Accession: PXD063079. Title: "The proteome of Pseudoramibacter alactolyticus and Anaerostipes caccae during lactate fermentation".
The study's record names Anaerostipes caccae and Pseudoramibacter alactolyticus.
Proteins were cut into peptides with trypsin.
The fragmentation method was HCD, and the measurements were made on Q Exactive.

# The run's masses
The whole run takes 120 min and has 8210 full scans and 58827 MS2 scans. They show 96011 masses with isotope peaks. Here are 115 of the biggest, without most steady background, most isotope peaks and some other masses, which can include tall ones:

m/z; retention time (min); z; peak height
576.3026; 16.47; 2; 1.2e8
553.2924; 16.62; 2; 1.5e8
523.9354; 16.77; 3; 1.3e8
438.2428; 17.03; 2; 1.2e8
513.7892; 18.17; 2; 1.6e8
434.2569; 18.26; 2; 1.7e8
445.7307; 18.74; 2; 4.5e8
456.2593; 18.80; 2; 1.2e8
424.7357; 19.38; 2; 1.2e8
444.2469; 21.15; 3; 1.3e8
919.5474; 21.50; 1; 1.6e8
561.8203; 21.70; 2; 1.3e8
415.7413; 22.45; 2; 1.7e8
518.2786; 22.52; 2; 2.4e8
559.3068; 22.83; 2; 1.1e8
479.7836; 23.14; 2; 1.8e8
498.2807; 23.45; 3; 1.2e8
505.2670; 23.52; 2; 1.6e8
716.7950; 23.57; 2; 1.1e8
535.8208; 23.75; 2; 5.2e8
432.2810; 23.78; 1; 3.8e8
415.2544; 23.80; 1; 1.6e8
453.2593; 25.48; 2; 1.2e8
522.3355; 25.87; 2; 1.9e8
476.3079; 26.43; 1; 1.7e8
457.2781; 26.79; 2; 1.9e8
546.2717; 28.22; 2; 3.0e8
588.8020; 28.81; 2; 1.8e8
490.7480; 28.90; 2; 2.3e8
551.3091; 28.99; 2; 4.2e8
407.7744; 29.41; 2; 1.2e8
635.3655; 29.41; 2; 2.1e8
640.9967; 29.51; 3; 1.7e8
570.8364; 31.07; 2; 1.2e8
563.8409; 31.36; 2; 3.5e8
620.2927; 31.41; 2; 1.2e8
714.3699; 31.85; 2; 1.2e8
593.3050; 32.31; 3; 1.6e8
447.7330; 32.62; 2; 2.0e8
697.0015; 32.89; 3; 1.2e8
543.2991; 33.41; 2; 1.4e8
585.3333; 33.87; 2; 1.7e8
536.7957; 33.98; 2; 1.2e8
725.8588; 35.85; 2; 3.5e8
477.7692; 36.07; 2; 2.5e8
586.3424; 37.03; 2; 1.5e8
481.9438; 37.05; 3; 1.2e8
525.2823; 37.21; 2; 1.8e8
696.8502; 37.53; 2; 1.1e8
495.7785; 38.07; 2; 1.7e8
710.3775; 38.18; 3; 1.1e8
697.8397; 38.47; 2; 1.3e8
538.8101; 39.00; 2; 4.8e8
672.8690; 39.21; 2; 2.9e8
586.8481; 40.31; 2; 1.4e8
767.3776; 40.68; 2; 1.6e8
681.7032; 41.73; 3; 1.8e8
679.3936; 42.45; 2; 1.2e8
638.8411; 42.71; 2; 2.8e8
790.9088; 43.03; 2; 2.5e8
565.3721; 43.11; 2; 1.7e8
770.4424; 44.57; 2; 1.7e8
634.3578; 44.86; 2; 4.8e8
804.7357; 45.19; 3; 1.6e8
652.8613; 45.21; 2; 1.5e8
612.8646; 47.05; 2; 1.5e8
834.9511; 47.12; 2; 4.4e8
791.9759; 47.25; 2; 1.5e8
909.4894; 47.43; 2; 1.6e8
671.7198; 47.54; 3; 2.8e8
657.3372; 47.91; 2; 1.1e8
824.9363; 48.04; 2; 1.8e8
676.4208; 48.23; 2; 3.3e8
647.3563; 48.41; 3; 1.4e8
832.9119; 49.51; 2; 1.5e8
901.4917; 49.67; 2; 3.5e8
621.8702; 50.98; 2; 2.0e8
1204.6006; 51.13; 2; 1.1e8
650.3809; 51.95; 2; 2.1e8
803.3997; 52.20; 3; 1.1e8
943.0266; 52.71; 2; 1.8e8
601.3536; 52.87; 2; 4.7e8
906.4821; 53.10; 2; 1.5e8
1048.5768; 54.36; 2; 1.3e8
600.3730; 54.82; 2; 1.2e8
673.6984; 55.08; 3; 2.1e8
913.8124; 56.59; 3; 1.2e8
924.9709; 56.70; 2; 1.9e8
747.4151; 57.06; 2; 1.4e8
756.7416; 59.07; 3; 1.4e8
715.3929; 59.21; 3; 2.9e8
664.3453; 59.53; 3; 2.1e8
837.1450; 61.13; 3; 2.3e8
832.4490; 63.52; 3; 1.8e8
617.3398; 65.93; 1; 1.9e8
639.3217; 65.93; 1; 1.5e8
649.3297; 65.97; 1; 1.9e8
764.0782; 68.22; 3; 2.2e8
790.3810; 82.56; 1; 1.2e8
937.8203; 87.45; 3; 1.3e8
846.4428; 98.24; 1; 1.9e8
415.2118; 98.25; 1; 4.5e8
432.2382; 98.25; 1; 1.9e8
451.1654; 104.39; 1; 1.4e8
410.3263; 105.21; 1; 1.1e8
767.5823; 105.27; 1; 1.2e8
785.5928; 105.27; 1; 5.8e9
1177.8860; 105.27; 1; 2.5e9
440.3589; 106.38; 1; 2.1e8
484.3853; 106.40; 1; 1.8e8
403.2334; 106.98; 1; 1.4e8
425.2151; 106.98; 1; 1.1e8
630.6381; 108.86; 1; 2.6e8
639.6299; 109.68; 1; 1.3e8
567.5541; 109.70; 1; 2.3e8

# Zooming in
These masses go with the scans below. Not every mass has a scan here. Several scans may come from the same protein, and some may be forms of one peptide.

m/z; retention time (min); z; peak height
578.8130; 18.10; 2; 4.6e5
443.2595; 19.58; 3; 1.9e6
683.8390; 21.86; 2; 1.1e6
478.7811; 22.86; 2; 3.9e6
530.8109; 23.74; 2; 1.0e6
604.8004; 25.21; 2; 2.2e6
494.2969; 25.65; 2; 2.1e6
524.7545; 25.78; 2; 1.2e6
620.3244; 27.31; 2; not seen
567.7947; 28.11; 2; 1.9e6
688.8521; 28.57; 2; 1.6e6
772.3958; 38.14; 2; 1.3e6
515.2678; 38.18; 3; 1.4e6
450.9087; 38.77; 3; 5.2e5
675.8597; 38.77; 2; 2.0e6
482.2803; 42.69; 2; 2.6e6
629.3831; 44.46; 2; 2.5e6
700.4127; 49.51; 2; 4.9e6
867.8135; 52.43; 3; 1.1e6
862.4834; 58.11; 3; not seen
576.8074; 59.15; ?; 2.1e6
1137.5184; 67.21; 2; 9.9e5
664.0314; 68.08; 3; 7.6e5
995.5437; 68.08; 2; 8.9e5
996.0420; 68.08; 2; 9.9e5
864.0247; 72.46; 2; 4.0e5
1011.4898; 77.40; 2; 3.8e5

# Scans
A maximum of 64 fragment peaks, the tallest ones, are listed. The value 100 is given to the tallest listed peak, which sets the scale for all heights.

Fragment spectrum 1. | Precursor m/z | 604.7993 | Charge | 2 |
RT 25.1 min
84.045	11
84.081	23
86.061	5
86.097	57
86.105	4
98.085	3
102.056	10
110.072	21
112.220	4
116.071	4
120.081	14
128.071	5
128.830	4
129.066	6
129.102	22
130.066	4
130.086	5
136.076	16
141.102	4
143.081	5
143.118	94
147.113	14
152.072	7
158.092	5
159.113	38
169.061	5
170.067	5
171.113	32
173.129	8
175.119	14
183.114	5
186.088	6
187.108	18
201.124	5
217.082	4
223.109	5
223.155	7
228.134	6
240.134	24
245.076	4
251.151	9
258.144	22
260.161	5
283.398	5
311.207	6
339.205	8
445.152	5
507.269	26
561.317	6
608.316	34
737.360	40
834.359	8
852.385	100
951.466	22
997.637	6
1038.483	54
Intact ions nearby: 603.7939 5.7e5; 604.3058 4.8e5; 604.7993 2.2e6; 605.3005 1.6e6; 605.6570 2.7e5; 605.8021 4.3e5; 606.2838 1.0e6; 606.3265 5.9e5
Ranking:
1. GISVDETGFQR, probability 0.99
Source protein: Alanine--tRNA ligase (alaS, B0MDQ1, Anaerostipes caccae)
Interpreted peaks: 175.119 y1+, 507.269 y4+, 608.316 y5+, 737.360 y6+, 852.385 y7+, 951.466 y8+, 1038.483 y9+, 171.113 b2+, 258.144 b3+, 158.092 y1-NH3+, 240.134 b3-H2O+, 339.205 b4-H2O+, 143.118 a2+, 159.113 SV-CO internal, 173.129 IS-CO internal, 183.114 IS-H2O internal, 187.108 SV internal, 201.124 IS internal, 217.082 DE-CO internal, 245.076 DE internal, 84.045 immonium E-H2O, 86.097 immonium L/I, 102.056 immonium E, 120.081 immonium F

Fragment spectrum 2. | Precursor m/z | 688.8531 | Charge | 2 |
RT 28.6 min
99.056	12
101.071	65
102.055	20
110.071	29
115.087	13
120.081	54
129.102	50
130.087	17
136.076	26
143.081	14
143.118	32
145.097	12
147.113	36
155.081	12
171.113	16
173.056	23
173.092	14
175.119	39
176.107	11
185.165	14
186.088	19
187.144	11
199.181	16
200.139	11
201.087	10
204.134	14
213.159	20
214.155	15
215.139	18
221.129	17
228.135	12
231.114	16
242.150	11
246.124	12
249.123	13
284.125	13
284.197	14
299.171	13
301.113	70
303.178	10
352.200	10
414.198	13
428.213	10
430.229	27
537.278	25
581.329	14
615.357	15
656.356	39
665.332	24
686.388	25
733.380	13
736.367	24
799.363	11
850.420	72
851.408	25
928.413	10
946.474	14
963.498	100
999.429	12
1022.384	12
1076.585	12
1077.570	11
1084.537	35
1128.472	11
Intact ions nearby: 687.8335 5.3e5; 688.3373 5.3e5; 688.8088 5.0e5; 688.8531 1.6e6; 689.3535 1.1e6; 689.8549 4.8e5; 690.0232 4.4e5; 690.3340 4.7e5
Ranking:
1. GDQILNAQSFQR, probability 0.99
Source protein: UDP-N-acetylglucosamine--N-acetylmuramyl-(pentapeptide) pyrophosphoryl-undecaprenol N-acetylglucosamine transferase (murG, B0MH80, Anaerostipes caccae)
Interpreted peaks: 175.119 y1+, 303.178 y2+, 537.278 y4+, 665.332 y5+, 736.367 y6+, 850.420 y7+, 963.498 y8+, 1076.585 y9+, 173.056 b2+, 301.113 b3+, 414.198 b4+, 946.474 y8-NH3+, 299.171 LNA internal, 101.071 immonium Q, 120.081 immonium F

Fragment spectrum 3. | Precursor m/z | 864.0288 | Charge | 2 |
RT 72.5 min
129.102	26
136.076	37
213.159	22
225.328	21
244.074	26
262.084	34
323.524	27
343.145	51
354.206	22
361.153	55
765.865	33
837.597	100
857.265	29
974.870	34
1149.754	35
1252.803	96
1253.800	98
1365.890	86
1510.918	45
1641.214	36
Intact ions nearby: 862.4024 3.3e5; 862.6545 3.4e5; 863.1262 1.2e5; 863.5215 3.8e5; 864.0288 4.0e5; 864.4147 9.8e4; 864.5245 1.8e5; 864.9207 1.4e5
Ranking:
1. C(cam)TVITNSIPIILLLR selected as M+1, probability 0.85
2. another sequence or form, probability 0.15
Source protein: Lactose phosphotransferase system repressor (ANACAC_00941, B0MBZ8, Anaerostipes caccae)
Interpreted peaks: 837.597 y7+, 1252.803 y11+, 1365.890 y12+, 262.084 b2+, 361.153 b3+, 244.074 b2-H2O+, 343.145 b3-H2O+, 213.159 VI internal, 1253.800 y11+ isotope

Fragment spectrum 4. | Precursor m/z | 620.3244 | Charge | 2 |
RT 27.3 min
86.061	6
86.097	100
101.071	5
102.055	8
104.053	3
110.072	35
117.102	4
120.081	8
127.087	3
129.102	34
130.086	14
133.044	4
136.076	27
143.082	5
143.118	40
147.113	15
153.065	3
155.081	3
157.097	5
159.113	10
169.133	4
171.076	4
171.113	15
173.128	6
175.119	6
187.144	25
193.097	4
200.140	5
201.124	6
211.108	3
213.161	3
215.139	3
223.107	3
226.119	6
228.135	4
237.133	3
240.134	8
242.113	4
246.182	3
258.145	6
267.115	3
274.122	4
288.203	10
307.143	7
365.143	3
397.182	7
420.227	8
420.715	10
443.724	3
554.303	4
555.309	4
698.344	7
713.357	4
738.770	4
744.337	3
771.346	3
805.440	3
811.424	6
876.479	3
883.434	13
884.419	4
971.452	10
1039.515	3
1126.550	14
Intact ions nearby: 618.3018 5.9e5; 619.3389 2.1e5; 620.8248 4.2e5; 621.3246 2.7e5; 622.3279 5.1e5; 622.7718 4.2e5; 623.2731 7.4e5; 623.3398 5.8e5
Ranking:
1. IGSVSNYVIC(cam)K, probability 0.95
Source protein: Lactose phosphotransferase system repressor (ANACAC_00941, B0MBZ8, Anaerostipes caccae)
Interpreted peaks: 147.113 y1+, 307.143 y2+, 420.227 y3+, 883.434 y7+, 1126.550 y10+, 171.113 b2+, 258.145 b3+, 129.102 y1-H2O+, 130.086 y1-NH3+, 240.134 b3-H2O+, 143.118 a2+, 213.161 VI internal, 274.122 IC(cam) internal, 365.143 SNY internal, 86.097 immonium L/I, 133.044 immonium C(cam), 136.076 immonium Y

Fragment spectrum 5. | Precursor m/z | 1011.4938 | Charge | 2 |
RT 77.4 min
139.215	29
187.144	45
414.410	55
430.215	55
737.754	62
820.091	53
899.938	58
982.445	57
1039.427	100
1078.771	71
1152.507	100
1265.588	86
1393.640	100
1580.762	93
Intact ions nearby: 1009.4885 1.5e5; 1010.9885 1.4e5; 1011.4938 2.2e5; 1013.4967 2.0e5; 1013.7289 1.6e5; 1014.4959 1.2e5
Ranking:
1. TIDQGLQILADMEEAMSR selected as M+1, probability 0.60
2. another sequence or form, probability 0.40
Source protein: Alanine--tRNA ligase (alaS, B0MDQ1, Anaerostipes caccae), if the peptide is right
Interpreted peaks: 1039.427 y9+, 1152.507 y10+, 1265.588 y11+, 1393.640 y12+, 187.144 a2+

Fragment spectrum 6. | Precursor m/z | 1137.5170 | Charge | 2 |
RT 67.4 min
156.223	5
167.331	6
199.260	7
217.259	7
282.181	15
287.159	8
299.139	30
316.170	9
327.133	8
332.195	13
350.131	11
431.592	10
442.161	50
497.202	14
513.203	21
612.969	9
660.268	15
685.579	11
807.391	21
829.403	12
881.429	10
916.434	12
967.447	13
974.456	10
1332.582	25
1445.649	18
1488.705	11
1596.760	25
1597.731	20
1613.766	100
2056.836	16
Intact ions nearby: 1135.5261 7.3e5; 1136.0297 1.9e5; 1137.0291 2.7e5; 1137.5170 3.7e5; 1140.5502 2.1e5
Ranking: unassigned

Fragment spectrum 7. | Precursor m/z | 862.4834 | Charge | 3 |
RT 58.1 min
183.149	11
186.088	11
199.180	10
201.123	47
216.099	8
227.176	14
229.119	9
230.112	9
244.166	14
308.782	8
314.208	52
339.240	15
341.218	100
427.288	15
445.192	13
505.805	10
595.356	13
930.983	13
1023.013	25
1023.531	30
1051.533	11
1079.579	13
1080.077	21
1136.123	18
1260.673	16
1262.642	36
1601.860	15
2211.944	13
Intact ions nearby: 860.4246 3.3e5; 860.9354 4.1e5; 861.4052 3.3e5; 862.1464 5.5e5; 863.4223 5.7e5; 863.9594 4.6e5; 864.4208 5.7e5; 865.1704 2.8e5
Ranking:
1. SLLLINAGMAPLKPYFTGQEVPPK selected as M+1, probability 0.90
Source protein: Alanine--tRNA ligase (alaS, B0MDQ1, Anaerostipes caccae)
Interpreted peaks: 244.166 y2+, 341.218 y3+, 1262.642 y11+, 1079.579 y20++, 1136.123 y21++, 201.123 b2+, 314.208 b3+, 427.288 b4+, 186.088 NA internal, 199.180 LL-CO internal, 227.176 LL internal, 229.119 EV internal, 339.240 PLK internal, 1080.077 y20++ isotope

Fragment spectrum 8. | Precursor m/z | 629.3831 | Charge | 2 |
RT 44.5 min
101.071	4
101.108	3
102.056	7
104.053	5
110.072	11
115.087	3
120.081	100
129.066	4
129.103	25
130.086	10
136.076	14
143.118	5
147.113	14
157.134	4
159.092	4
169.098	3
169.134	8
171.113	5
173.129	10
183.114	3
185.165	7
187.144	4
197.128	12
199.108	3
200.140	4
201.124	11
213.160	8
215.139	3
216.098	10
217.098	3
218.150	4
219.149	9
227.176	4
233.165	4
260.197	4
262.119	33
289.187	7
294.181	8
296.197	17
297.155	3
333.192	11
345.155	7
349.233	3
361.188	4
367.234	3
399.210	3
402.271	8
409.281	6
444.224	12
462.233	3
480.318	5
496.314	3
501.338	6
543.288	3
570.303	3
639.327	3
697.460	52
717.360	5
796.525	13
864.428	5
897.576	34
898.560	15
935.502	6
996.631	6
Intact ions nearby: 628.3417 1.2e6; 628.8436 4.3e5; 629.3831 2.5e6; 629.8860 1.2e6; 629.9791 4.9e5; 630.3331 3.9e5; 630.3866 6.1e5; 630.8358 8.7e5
Ranking:
1. GGFVTVPVVIAAK, probability 0.99
Source protein: UDP-N-acetylglucosamine--N-acetylmuramyl-(pentapeptide) pyrophosphoryl-undecaprenol N-acetylglucosamine transferase (murG, B0MH80, Anaerostipes caccae)
Interpreted peaks: 147.113 y1+, 218.150 y2+, 289.187 y3+, 402.271 y4+, 501.338 y5+, 697.460 y7+, 349.233 y7++, 796.525 y8+, 897.576 y9+, 262.119 b3+, 361.188 b4+, 462.233 b5+, 129.103 y1-H2O+, 130.086 y1-NH3+, 200.140 y2-H2O+, 201.124 y2-NH3+, 444.224 b5-H2O+, 543.288 b6-H2O+, 333.192 a4+, 169.134 VP-CO internal, 185.165 VI-CO internal, 197.128 VP internal, 213.160 VI internal, 296.197 VPV internal, 409.281 PVVI internal, 480.318 PVVIA internal, 101.108 immonium K, 120.081 immonium F

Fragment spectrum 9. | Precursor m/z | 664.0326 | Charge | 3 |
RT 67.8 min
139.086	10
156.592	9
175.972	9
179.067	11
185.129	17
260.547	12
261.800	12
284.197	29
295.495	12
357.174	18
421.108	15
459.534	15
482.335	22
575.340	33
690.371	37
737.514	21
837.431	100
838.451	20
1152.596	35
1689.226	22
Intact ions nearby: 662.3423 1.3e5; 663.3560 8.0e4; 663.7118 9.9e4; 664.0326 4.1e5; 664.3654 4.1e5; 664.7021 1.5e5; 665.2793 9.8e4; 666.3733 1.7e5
Ranking:
1. LAVVVQEVDSIFDVDTIK, probability 0.90
Source protein: Alanine--tRNA ligase (alaS, B0MDQ1, Anaerostipes caccae)
Interpreted peaks: 575.340 y5+, 690.371 y6+, 837.431 y7+, 185.129 b2+, 284.197 b3+, 482.335 b5+

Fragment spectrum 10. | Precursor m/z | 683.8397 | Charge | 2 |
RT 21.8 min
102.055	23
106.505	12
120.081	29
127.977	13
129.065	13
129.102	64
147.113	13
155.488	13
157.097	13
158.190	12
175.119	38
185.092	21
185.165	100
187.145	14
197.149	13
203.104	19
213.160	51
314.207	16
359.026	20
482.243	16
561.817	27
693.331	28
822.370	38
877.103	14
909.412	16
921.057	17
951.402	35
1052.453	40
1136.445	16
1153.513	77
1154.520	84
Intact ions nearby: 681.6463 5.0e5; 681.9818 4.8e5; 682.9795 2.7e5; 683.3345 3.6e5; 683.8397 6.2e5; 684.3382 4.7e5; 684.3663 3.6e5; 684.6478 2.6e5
Ranking:
1. VLTTEEEQFNR selected as M+1, probability 0.99
Source protein: Alanine--tRNA ligase (alaS, B0MDQ1, Anaerostipes caccae)
Interpreted peaks: 175.119 y1+, 693.331 y5+, 822.370 y6+, 951.402 y7+, 1052.453 y8+, 1153.513 y9+, 213.160 b2+, 314.207 b3+, 185.165 a2+, 185.092 TT-H2O internal, 203.104 TT internal, 102.055 immonium E, 120.081 immonium F, 1154.520 y9+ isotope

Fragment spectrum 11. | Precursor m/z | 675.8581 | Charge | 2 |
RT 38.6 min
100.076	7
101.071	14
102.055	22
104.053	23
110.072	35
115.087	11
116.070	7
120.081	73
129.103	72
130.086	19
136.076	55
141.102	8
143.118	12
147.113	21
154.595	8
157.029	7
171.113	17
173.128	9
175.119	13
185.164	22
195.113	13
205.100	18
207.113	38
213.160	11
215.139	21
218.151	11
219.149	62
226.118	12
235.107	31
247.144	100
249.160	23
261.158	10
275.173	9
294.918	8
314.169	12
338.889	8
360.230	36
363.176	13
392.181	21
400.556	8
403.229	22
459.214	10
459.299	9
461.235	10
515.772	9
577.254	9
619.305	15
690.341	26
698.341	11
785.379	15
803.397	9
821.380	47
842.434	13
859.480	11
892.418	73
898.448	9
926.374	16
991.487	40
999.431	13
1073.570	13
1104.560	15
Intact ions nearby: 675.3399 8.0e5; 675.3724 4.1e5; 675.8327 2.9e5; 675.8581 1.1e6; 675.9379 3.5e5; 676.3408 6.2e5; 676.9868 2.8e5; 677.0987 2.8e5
Ranking:
1. VFLVAMATDGAQK, probability 0.99
Source protein: Alanine--tRNA ligase (alaS, B0MDQ1, Anaerostipes caccae)
Interpreted peaks: 147.113 y1+, 275.173 y2+, 403.229 y4+, 619.305 y6+, 690.341 y7+, 821.380 y8+, 892.418 y9+, 991.487 y10+, 1104.560 y11+, 247.144 b2+, 360.230 b3+, 459.299 b4+, 129.103 y1-H2O+, 130.086 y1-NH3+, 219.149 a2+, 143.118 VA-CO internal, 171.113 VA internal, 185.164 LV-CO internal, 213.160 LV internal, 261.158 FL internal, 101.071 immonium Q, 104.053 immonium M, 120.081 immonium F

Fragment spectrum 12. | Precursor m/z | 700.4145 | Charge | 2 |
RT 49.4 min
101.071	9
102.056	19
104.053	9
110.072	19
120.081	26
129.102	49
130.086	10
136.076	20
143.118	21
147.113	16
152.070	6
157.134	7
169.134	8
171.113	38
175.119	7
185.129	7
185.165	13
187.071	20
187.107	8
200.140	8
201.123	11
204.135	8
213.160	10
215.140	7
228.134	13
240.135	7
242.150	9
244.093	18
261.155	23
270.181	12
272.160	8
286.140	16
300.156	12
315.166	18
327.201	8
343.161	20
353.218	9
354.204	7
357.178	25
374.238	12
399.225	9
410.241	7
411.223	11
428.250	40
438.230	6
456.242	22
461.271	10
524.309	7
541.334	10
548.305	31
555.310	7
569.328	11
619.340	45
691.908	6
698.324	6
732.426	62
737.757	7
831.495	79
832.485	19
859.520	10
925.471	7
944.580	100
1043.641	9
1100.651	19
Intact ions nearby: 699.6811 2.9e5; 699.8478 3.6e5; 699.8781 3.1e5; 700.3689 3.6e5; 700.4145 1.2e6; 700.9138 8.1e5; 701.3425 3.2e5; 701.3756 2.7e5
Ranking:
1. LGEGVIVLASSLGGK, probability 0.99
Source protein: Alanine--tRNA ligase (alaS, B0MDQ1, Anaerostipes caccae)
Interpreted peaks: 147.113 y1+, 204.135 y2+, 261.155 y3+, 374.238 y4+, 461.271 y5+, 548.305 y6+, 619.340 y7+, 732.426 y8+, 831.495 y9+, 944.580 y10+, 1043.641 y11+, 1100.651 y12+, 171.113 b2+, 300.156 b3+, 357.178 b4+, 456.242 b5+, 569.328 b6+, 129.102 y1-H2O+, 130.086 y1-NH3+, 187.107 y2-NH3+, 438.230 b5-H2O+, 143.118 a2+, 272.160 a3+, 428.250 a5+, 541.334 a6+, 691.908 precursor-NH3++, 157.134 LA-CO internal, 185.129 LA internal, 185.165 VI-CO internal, 187.071 GE internal, 201.123 SL internal, 213.160 VI internal, 228.134 LGG internal, 244.093 GEG internal, 270.181 GVI internal, 286.140 EGV internal, 315.166 SLGG internal, 343.161 GEGV internal, 399.225 EGVI internal, 102.056 immonium E

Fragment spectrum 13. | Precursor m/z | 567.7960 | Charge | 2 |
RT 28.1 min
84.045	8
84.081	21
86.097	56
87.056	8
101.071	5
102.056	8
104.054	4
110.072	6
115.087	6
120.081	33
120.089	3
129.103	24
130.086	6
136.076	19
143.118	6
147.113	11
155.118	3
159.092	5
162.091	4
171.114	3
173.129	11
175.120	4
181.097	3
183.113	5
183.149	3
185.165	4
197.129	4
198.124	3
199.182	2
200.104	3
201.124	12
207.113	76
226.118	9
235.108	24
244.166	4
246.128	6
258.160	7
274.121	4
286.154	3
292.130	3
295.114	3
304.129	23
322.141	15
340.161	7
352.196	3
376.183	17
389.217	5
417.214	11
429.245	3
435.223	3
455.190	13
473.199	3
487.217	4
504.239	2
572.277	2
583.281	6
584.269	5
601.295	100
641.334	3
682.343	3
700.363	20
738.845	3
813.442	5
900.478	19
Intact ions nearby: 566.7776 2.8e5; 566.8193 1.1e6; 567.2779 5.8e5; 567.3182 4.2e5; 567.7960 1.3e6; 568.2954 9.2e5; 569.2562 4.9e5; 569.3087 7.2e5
Ranking:
1. SFSLVPQNDK, probability 0.99
Source protein: Alanine--tRNA ligase (alaS, B0MDQ1, Anaerostipes caccae)
Interpreted peaks: 147.113 y1+, 376.183 y3+, 504.239 y4+, 601.295 y5+, 700.363 y6+, 813.442 y7+, 900.478 y8+, 235.108 b2+, 322.141 b3+, 435.223 b4+, 129.103 y1-H2O+, 130.086 y1-NH3+, 487.217 y4-NH3+, 583.281 y5-H2O+, 584.269 y5-NH3+, 304.129 b3-H2O+, 417.214 b4-H2O+, 207.113 a2+, 173.129 SL-CO internal, 183.113 SL-H2O internal, 197.129 VP internal, 198.124 PQ-CO internal, 201.124 SL internal, 226.118 PQ internal, 340.161 PQN internal, 455.190 PQND internal, 84.045 immonium Q-NH3, 84.081 immonium K-NH3, 86.097 immonium L/I, 87.056 immonium N, 101.071 immonium Q, 120.081 immonium F

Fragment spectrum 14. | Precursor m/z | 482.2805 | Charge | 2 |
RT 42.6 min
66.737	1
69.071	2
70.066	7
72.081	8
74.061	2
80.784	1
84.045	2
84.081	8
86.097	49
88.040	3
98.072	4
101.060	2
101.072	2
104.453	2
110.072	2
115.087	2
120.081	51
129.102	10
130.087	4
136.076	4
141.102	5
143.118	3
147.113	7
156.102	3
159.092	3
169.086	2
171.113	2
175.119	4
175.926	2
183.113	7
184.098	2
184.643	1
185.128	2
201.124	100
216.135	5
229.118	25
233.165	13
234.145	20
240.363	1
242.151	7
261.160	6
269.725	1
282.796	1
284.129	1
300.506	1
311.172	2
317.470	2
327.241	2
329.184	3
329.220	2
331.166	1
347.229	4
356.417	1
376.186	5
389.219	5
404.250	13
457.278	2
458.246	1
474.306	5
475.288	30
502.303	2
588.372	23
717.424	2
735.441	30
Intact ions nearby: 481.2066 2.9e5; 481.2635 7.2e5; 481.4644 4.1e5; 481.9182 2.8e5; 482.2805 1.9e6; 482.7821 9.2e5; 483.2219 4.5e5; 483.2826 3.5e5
Ranking:
1. DLFLAGLSK, probability 0.99
Source protein: Alanine--tRNA ligase (alaS, B0MDQ1, Anaerostipes caccae)
Interpreted peaks: 147.113 y1+, 234.145 y2+, 347.229 y3+, 404.250 y4+, 475.288 y5+, 588.372 y6+, 735.441 y7+, 229.118 b2+, 376.186 b3+, 129.102 y1-H2O+, 130.087 y1-NH3+, 216.135 y2-H2O+, 329.220 y3-H2O+, 457.278 y5-H2O+, 717.424 y7-H2O+, 88.040 a1+, 201.124 a2+, 143.118 GL-CO internal, 171.113 GL internal, 185.128 LA internal, 233.165 LF-CO internal, 242.151 LAG internal, 261.160 LF internal, 329.184 AGLS internal, 389.219 FLAG internal, 84.081 immonium K-NH3, 86.097 immonium L/I, 120.081 immonium F

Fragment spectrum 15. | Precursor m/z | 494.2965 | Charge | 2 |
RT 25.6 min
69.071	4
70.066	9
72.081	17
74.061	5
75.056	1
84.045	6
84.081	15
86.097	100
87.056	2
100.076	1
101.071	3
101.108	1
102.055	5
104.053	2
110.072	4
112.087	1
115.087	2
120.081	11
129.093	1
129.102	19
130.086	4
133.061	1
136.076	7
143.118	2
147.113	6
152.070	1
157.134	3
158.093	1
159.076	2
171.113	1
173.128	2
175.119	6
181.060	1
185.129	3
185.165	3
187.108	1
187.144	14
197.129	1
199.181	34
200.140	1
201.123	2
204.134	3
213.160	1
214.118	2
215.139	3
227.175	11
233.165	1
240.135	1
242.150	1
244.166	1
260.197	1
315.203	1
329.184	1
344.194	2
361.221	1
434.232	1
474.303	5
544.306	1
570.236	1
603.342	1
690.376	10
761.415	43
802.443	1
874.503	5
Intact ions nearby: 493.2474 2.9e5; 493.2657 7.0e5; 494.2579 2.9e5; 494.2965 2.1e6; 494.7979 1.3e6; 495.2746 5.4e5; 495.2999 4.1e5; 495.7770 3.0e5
Ranking:
1. IIASELSVR, probability 0.99
Source protein: Lactose phosphotransferase system repressor (ANACAC_00941, B0MBZ8, Anaerostipes caccae)
Interpreted peaks: 175.119 y1+, 361.221 y3+, 474.303 y4+, 603.342 y5+, 690.376 y6+, 761.415 y7+, 874.503 y8+, 227.175 b2+, 158.093 y1-NH3+, 344.194 y3-NH3+, 199.181 a2+, 157.134 IA-CO internal, 159.076 AS internal, 173.128 LS-CO internal, 185.129 IA internal, 187.108 SV internal, 201.123 LS internal, 72.081 immonium V, 84.045 immonium E-H2O, 86.097 immonium L/I, 102.055 immonium E, 112.087 immonium R-NH3

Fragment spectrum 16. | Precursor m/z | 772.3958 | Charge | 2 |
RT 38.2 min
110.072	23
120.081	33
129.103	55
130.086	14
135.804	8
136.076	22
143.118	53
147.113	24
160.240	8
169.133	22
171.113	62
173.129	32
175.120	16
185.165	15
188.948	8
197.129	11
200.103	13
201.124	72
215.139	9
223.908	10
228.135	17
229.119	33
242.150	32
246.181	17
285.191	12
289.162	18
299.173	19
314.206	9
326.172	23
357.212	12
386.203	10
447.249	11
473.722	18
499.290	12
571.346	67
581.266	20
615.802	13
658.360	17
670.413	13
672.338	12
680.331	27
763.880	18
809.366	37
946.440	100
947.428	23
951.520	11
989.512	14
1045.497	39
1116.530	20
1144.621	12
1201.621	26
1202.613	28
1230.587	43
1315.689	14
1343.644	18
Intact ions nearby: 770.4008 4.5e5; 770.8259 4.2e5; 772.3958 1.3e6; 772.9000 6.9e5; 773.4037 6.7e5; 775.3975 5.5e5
Ranking:
1. SLLNAVHEVYENR, probability 0.99
Source protein: UDP-N-acetylglucosamine--N-acetylmuramyl-(pentapeptide) pyrophosphoryl-undecaprenol N-acetylglucosamine transferase (murG, B0MH80, Anaerostipes caccae)
Interpreted peaks: 175.120 y1+, 289.162 y2+, 581.266 y4+, 680.331 y5+, 809.366 y6+, 946.440 y7+, 473.722 y7++, 1045.497 y8+, 1116.530 y9+, 1230.587 y10+, 615.802 y10++, 1343.644 y11+, 672.338 y11++, 201.124 b2+, 314.206 b3+, 499.290 b5+, 173.129 a2+, 763.880 precursor-NH3++, 143.118 AV-CO internal, 171.113 AV internal, 228.135 LN internal, 229.119 EV internal, 299.173 LNA internal, 110.072 immonium H, 136.076 immonium Y

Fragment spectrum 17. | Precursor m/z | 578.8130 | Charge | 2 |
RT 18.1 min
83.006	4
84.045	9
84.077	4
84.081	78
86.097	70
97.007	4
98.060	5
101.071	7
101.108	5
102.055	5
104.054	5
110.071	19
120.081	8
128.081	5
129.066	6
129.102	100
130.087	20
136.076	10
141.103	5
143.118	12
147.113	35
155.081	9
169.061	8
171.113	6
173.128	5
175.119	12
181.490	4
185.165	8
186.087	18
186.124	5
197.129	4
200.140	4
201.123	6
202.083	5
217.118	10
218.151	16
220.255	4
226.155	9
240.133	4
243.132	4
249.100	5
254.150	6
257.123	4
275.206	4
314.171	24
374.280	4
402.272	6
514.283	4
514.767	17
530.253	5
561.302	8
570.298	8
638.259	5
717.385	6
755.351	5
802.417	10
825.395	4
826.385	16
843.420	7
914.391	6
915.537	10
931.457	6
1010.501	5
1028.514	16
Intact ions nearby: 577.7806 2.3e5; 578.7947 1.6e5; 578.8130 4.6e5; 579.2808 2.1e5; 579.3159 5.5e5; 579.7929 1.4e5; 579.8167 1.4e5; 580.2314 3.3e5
Ranking:
1. KPEGIDDAIAK, probability 0.99
Source protein: Alanine--tRNA ligase (alaS, B0MDQ1, Anaerostipes caccae)
Interpreted peaks: 147.113 y1+, 218.151 y2+, 402.272 y4+, 802.417 y8+, 931.457 y9+, 1028.514 y10+, 514.767 y10++, 226.155 b2+, 755.351 b7+, 826.385 b8+, 1010.501 b10+, 129.102 y1-H2O+, 130.087 y1-NH3+, 201.123 y2-NH3+, 254.150 b5-H2O++, 101.108 a1+, 570.298 precursor-NH3++, 84.045 immonium E-H2O, 84.081 immonium K-NH3, 86.097 immonium L/I, 102.055 immonium E

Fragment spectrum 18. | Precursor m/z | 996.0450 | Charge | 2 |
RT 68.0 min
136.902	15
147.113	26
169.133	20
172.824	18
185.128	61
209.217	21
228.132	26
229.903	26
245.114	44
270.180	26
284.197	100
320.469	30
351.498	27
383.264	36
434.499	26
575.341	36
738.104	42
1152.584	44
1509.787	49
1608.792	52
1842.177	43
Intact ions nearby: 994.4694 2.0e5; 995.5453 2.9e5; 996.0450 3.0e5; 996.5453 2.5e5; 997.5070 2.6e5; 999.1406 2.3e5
Ranking:
1. LAVVVQEVDSIFDVDTIK selected as M+1, probability 0.85
2. another sequence or form, probability 0.15
Source protein: Alanine--tRNA ligase (alaS, B0MDQ1, Anaerostipes caccae)
Interpreted peaks: 147.113 y1+, 575.341 y5+, 1152.584 y10+, 185.128 b2+, 284.197 b3+, 383.264 b4+, 270.180 AVV internal

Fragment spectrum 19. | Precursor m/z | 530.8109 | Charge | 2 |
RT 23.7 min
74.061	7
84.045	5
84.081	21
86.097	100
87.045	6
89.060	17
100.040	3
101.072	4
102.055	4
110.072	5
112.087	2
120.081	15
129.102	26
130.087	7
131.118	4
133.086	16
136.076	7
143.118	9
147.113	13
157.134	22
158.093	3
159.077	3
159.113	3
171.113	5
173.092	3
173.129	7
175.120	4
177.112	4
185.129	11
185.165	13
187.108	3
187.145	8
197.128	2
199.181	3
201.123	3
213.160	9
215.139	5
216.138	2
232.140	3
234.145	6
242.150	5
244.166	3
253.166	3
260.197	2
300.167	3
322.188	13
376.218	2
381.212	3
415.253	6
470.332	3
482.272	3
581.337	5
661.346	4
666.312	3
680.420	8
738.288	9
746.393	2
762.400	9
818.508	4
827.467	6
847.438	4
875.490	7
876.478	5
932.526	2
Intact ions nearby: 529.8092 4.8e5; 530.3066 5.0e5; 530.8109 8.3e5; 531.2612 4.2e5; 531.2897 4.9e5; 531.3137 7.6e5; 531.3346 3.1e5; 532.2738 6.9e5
Ranking:
1. LRPDVVFSK, probability 0.80
2. another sequence or form, probability 0.20
Source protein: UDP-N-acetylglucosamine--N-acetylmuramyl-(pentapeptide) pyrophosphoryl-undecaprenol N-acetylglucosamine transferase (murG, B0MH80, Anaerostipes caccae), if the peptide is right
Interpreted peaks: 147.113 y1+, 234.145 y2+, 381.212 y3+, 482.272 b4+, 581.337 b5+, 827.467 b7+, 129.102 y1-H2O+, 130.087 y1-NH3+, 216.138 y2-H2O+, 253.166 b2-NH3+, 84.081 immonium K-NH3, 86.097 immonium L/I, 112.087 immonium R-NH3, 120.081 immonium F

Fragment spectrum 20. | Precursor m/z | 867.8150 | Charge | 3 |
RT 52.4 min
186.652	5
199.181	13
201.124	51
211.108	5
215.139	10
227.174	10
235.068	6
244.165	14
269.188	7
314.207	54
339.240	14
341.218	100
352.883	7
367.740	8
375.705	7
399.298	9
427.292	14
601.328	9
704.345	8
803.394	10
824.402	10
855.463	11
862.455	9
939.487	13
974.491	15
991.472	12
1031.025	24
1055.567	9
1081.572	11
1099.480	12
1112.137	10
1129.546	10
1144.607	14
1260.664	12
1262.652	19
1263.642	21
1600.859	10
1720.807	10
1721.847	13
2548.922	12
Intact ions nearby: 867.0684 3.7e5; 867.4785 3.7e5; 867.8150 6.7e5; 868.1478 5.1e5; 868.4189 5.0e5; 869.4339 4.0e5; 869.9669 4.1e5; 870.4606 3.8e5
Ranking:
1. SLLLINAGM(ox)APLKPYFTGQEVPPK selected as M+1, probability 0.85
2. another sequence or form, probability 0.15
Source protein: Alanine--tRNA ligase (alaS, B0MDQ1, Anaerostipes caccae)
Interpreted peaks: 244.165 y2+, 341.218 y3+, 855.463 y8+, 1262.652 y11+, 1600.859 y14+, 1031.025 y19++, 201.124 b2+, 314.207 b3+, 427.292 b4+, 399.298 a4+, 199.181 LL-CO internal, 227.174 LL internal, 339.240 PLK internal

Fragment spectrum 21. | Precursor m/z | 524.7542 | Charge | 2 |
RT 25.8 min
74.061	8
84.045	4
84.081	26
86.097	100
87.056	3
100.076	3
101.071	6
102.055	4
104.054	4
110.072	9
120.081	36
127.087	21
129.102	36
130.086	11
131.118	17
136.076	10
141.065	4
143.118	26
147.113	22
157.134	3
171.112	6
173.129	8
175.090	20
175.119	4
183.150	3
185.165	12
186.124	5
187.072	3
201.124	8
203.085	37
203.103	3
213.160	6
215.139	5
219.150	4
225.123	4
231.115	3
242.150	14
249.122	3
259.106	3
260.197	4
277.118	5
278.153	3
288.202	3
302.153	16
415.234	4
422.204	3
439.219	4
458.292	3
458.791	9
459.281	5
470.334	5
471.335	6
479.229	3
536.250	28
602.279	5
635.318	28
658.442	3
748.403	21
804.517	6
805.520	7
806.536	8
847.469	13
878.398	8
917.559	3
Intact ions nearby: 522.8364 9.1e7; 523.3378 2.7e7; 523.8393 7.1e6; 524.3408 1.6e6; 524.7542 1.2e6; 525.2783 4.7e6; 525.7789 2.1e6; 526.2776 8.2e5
Ranking:
1. AVFEYYEK, probability 0.45
2. another sequence or form, probability 0.55
Source protein: Alanine--tRNA ligase (alaS, B0MDQ1, Anaerostipes caccae), if the peptide is right
Interpreted peaks: 147.113 y1+, 439.219 y3+, 602.279 y4+, 878.398 y6+, 171.112 b2+, 129.102 y1-H2O+, 130.086 y1-NH3+, 143.118 a2+, 84.045 immonium E-H2O, 84.081 immonium K-NH3, 102.055 immonium E, 120.081 immonium F, 136.076 immonium Y
Probable second peptide in the scan: AMVLVGGGSMK [z=2] - 203.085 b2+, 278.153 y2+, 302.153 b3+, 415.234 b4+, 422.204 y4+, 479.229 y5+, 536.250 y6+, 635.318 y7+, 748.403 y8+, 847.469 y9+

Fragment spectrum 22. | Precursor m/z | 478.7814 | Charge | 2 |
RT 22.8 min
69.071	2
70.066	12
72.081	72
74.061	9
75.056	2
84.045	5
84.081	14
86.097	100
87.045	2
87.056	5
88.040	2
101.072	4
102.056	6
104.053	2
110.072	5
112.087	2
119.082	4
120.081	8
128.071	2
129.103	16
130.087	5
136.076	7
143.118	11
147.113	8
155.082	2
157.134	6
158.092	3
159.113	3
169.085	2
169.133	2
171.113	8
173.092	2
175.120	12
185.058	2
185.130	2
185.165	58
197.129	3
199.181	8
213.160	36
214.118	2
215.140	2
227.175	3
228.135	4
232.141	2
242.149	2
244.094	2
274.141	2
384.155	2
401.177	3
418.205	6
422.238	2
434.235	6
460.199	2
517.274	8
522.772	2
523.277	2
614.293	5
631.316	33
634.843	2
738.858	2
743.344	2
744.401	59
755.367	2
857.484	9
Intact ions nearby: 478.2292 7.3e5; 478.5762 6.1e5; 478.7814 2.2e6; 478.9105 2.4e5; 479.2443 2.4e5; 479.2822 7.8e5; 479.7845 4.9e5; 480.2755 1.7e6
Ranking:
1. VLLNVNER, probability 0.99
Source protein: Alanine--tRNA ligase (alaS, B0MDQ1, Anaerostipes caccae)
Interpreted peaks: 175.120 y1+, 418.205 y3+, 517.274 y4+, 631.316 y5+, 744.401 y6+, 857.484 y7+, 213.160 b2+, 158.092 y1-NH3+, 401.177 y3-NH3+, 614.293 y5-NH3+, 185.165 a2+, 199.181 LL-CO internal, 214.118 NV internal, 227.175 LL internal, 228.135 LN internal, 244.094 NE internal, 72.081 immonium V, 84.045 immonium E-H2O, 86.097 immonium L/I, 87.056 immonium N, 102.056 immonium E, 112.087 immonium R-NH3

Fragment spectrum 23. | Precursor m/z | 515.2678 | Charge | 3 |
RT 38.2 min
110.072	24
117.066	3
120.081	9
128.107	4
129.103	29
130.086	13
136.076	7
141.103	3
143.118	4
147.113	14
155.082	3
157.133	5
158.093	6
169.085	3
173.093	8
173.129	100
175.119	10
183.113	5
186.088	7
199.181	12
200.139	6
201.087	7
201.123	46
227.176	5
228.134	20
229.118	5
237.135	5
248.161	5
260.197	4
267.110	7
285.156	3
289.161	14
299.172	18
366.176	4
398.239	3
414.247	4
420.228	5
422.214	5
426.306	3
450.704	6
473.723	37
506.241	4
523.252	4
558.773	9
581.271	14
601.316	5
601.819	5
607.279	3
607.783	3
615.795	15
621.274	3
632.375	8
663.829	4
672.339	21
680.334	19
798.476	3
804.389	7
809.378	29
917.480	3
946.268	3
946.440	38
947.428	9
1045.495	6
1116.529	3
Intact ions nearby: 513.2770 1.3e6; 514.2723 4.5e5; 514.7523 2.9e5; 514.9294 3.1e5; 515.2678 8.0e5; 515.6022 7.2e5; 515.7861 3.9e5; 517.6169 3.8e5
Same neutral mass as scan 16, at another charge and at about the same time. The peaks in common include that scan's y5+, y6+, y7+, y7++, y8+, y9+, y10++ and y11++.
Ranking:
1. SLLNAVHEVYENR, probability 0.99
Source protein: UDP-N-acetylglucosamine--N-acetylmuramyl-(pentapeptide) pyrophosphoryl-undecaprenol N-acetylglucosamine transferase (murG, B0MH80, Anaerostipes caccae)
Interpreted peaks: 175.119 y1+, 289.161 y2+, 581.271 y4+, 680.334 y5+, 809.378 y6+, 946.440 y7+, 473.723 y7++, 1045.495 y8+, 523.252 y8++, 1116.529 y9+, 558.773 y9++, 615.795 y10++, 672.339 y11++, 201.123 b2+, 158.093 y1-NH3+, 607.279 y10-NH3++, 663.829 y11-NH3++, 183.113 b2-H2O+, 173.129 a2+, 186.088 NA internal, 199.181 LL-CO internal, 200.139 LN-CO internal, 227.176 LL internal, 228.134 LN internal, 229.118 EV internal, 237.135 VH internal, 267.110 HE internal, 285.156 NAV internal, 299.172 LNA internal, 366.176 VHE internal, 398.239 LNAV internal, 422.214 NAVH internal, 110.072 immonium H, 136.076 immonium Y, 607.783 y10-NH3++ isotope

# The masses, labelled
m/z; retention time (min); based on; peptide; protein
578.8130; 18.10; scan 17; KPEGIDDAIAK; alaS
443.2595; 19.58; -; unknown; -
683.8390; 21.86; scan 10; VLTTEEEQFNR selected as M+1; alaS
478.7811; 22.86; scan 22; VLLNVNER; alaS
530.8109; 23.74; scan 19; LRPDVVFSK (uncertain); murG, if the peptide is right
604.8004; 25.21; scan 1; GISVDETGFQR; alaS
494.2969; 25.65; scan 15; IIASELSVR; Lactose phosphotransferase system repressor (B0MBZ8)
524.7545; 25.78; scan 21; AVFEYYEK (only a guess); alaS, if the peptide is right
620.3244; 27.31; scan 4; IGSVSNYVIC(cam)K; Lactose phosphotransferase system repressor (B0MBZ8)
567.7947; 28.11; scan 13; SFSLVPQNDK; alaS
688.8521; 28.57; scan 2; GDQILNAQSFQR; murG
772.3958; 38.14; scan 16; SLLNAVHEVYENR; murG
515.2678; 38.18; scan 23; SLLNAVHEVYENR; murG
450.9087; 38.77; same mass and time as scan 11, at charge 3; VFLVAMATDGAQK; alaS
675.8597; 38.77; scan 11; VFLVAMATDGAQK; alaS
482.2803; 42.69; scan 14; DLFLAGLSK; alaS
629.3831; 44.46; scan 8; GGFVTVPVVIAAK; murG
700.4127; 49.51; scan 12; LGEGVIVLASSLGGK; alaS
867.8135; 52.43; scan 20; SLLLINAGM(ox)APLKPYFTGQEVPPK selected as M+1; alaS
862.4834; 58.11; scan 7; SLLLINAGMAPLKPYFTGQEVPPK selected as M+1; alaS
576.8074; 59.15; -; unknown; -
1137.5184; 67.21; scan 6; unknown; -
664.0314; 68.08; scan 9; LAVVVQEVDSIFDVDTIK; alaS
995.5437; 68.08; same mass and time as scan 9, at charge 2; LAVVVQEVDSIFDVDTIK; alaS
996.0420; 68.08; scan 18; LAVVVQEVDSIFDVDTIK selected as M+1; alaS
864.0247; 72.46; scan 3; C(cam)TVITNSIPIILLLR selected as M+1; Lactose phosphotransferase system repressor (B0MBZ8)
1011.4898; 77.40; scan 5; TIDQGLQILADMEEAMSR selected as M+1 (uncertain); alaS, if the peptide is right

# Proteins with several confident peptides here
- Scans 1, 7, 9, 10, 11, 12, 13, 14, 17, 18, 20 and 22: 10 peptides of Alanine--tRNA ligase (alaS, B0MDQ1, Anaerostipes caccae). These scans cover residues 16-49, 221-238, 309-317, 340-350, 401-411, 539-546, 788-815 and 848-858 of its 868 residues. Scans 5 and 21 may belong here too.
- Scans 2, 8, 16 and 23: 3 peptides of UDP-N-acetylglucosamine--N-acetylmuramyl-(pentapeptide) pyrophosphoryl-undecaprenol N-acetylglucosamine transferase (murG, B0MH80, Anaerostipes caccae). These scans cover residues 99-111, 287-298 and 314-326 of its 355 residues. Scan 19 may belong here too.
- Scans 3, 4 and 15: 3 peptides of Lactose phosphotransferase system repressor (ANACAC_00941, B0MBZ8, Anaerostipes caccae). These scans cover residues 22-30, 117-131 and 212-222 of its 235 residues.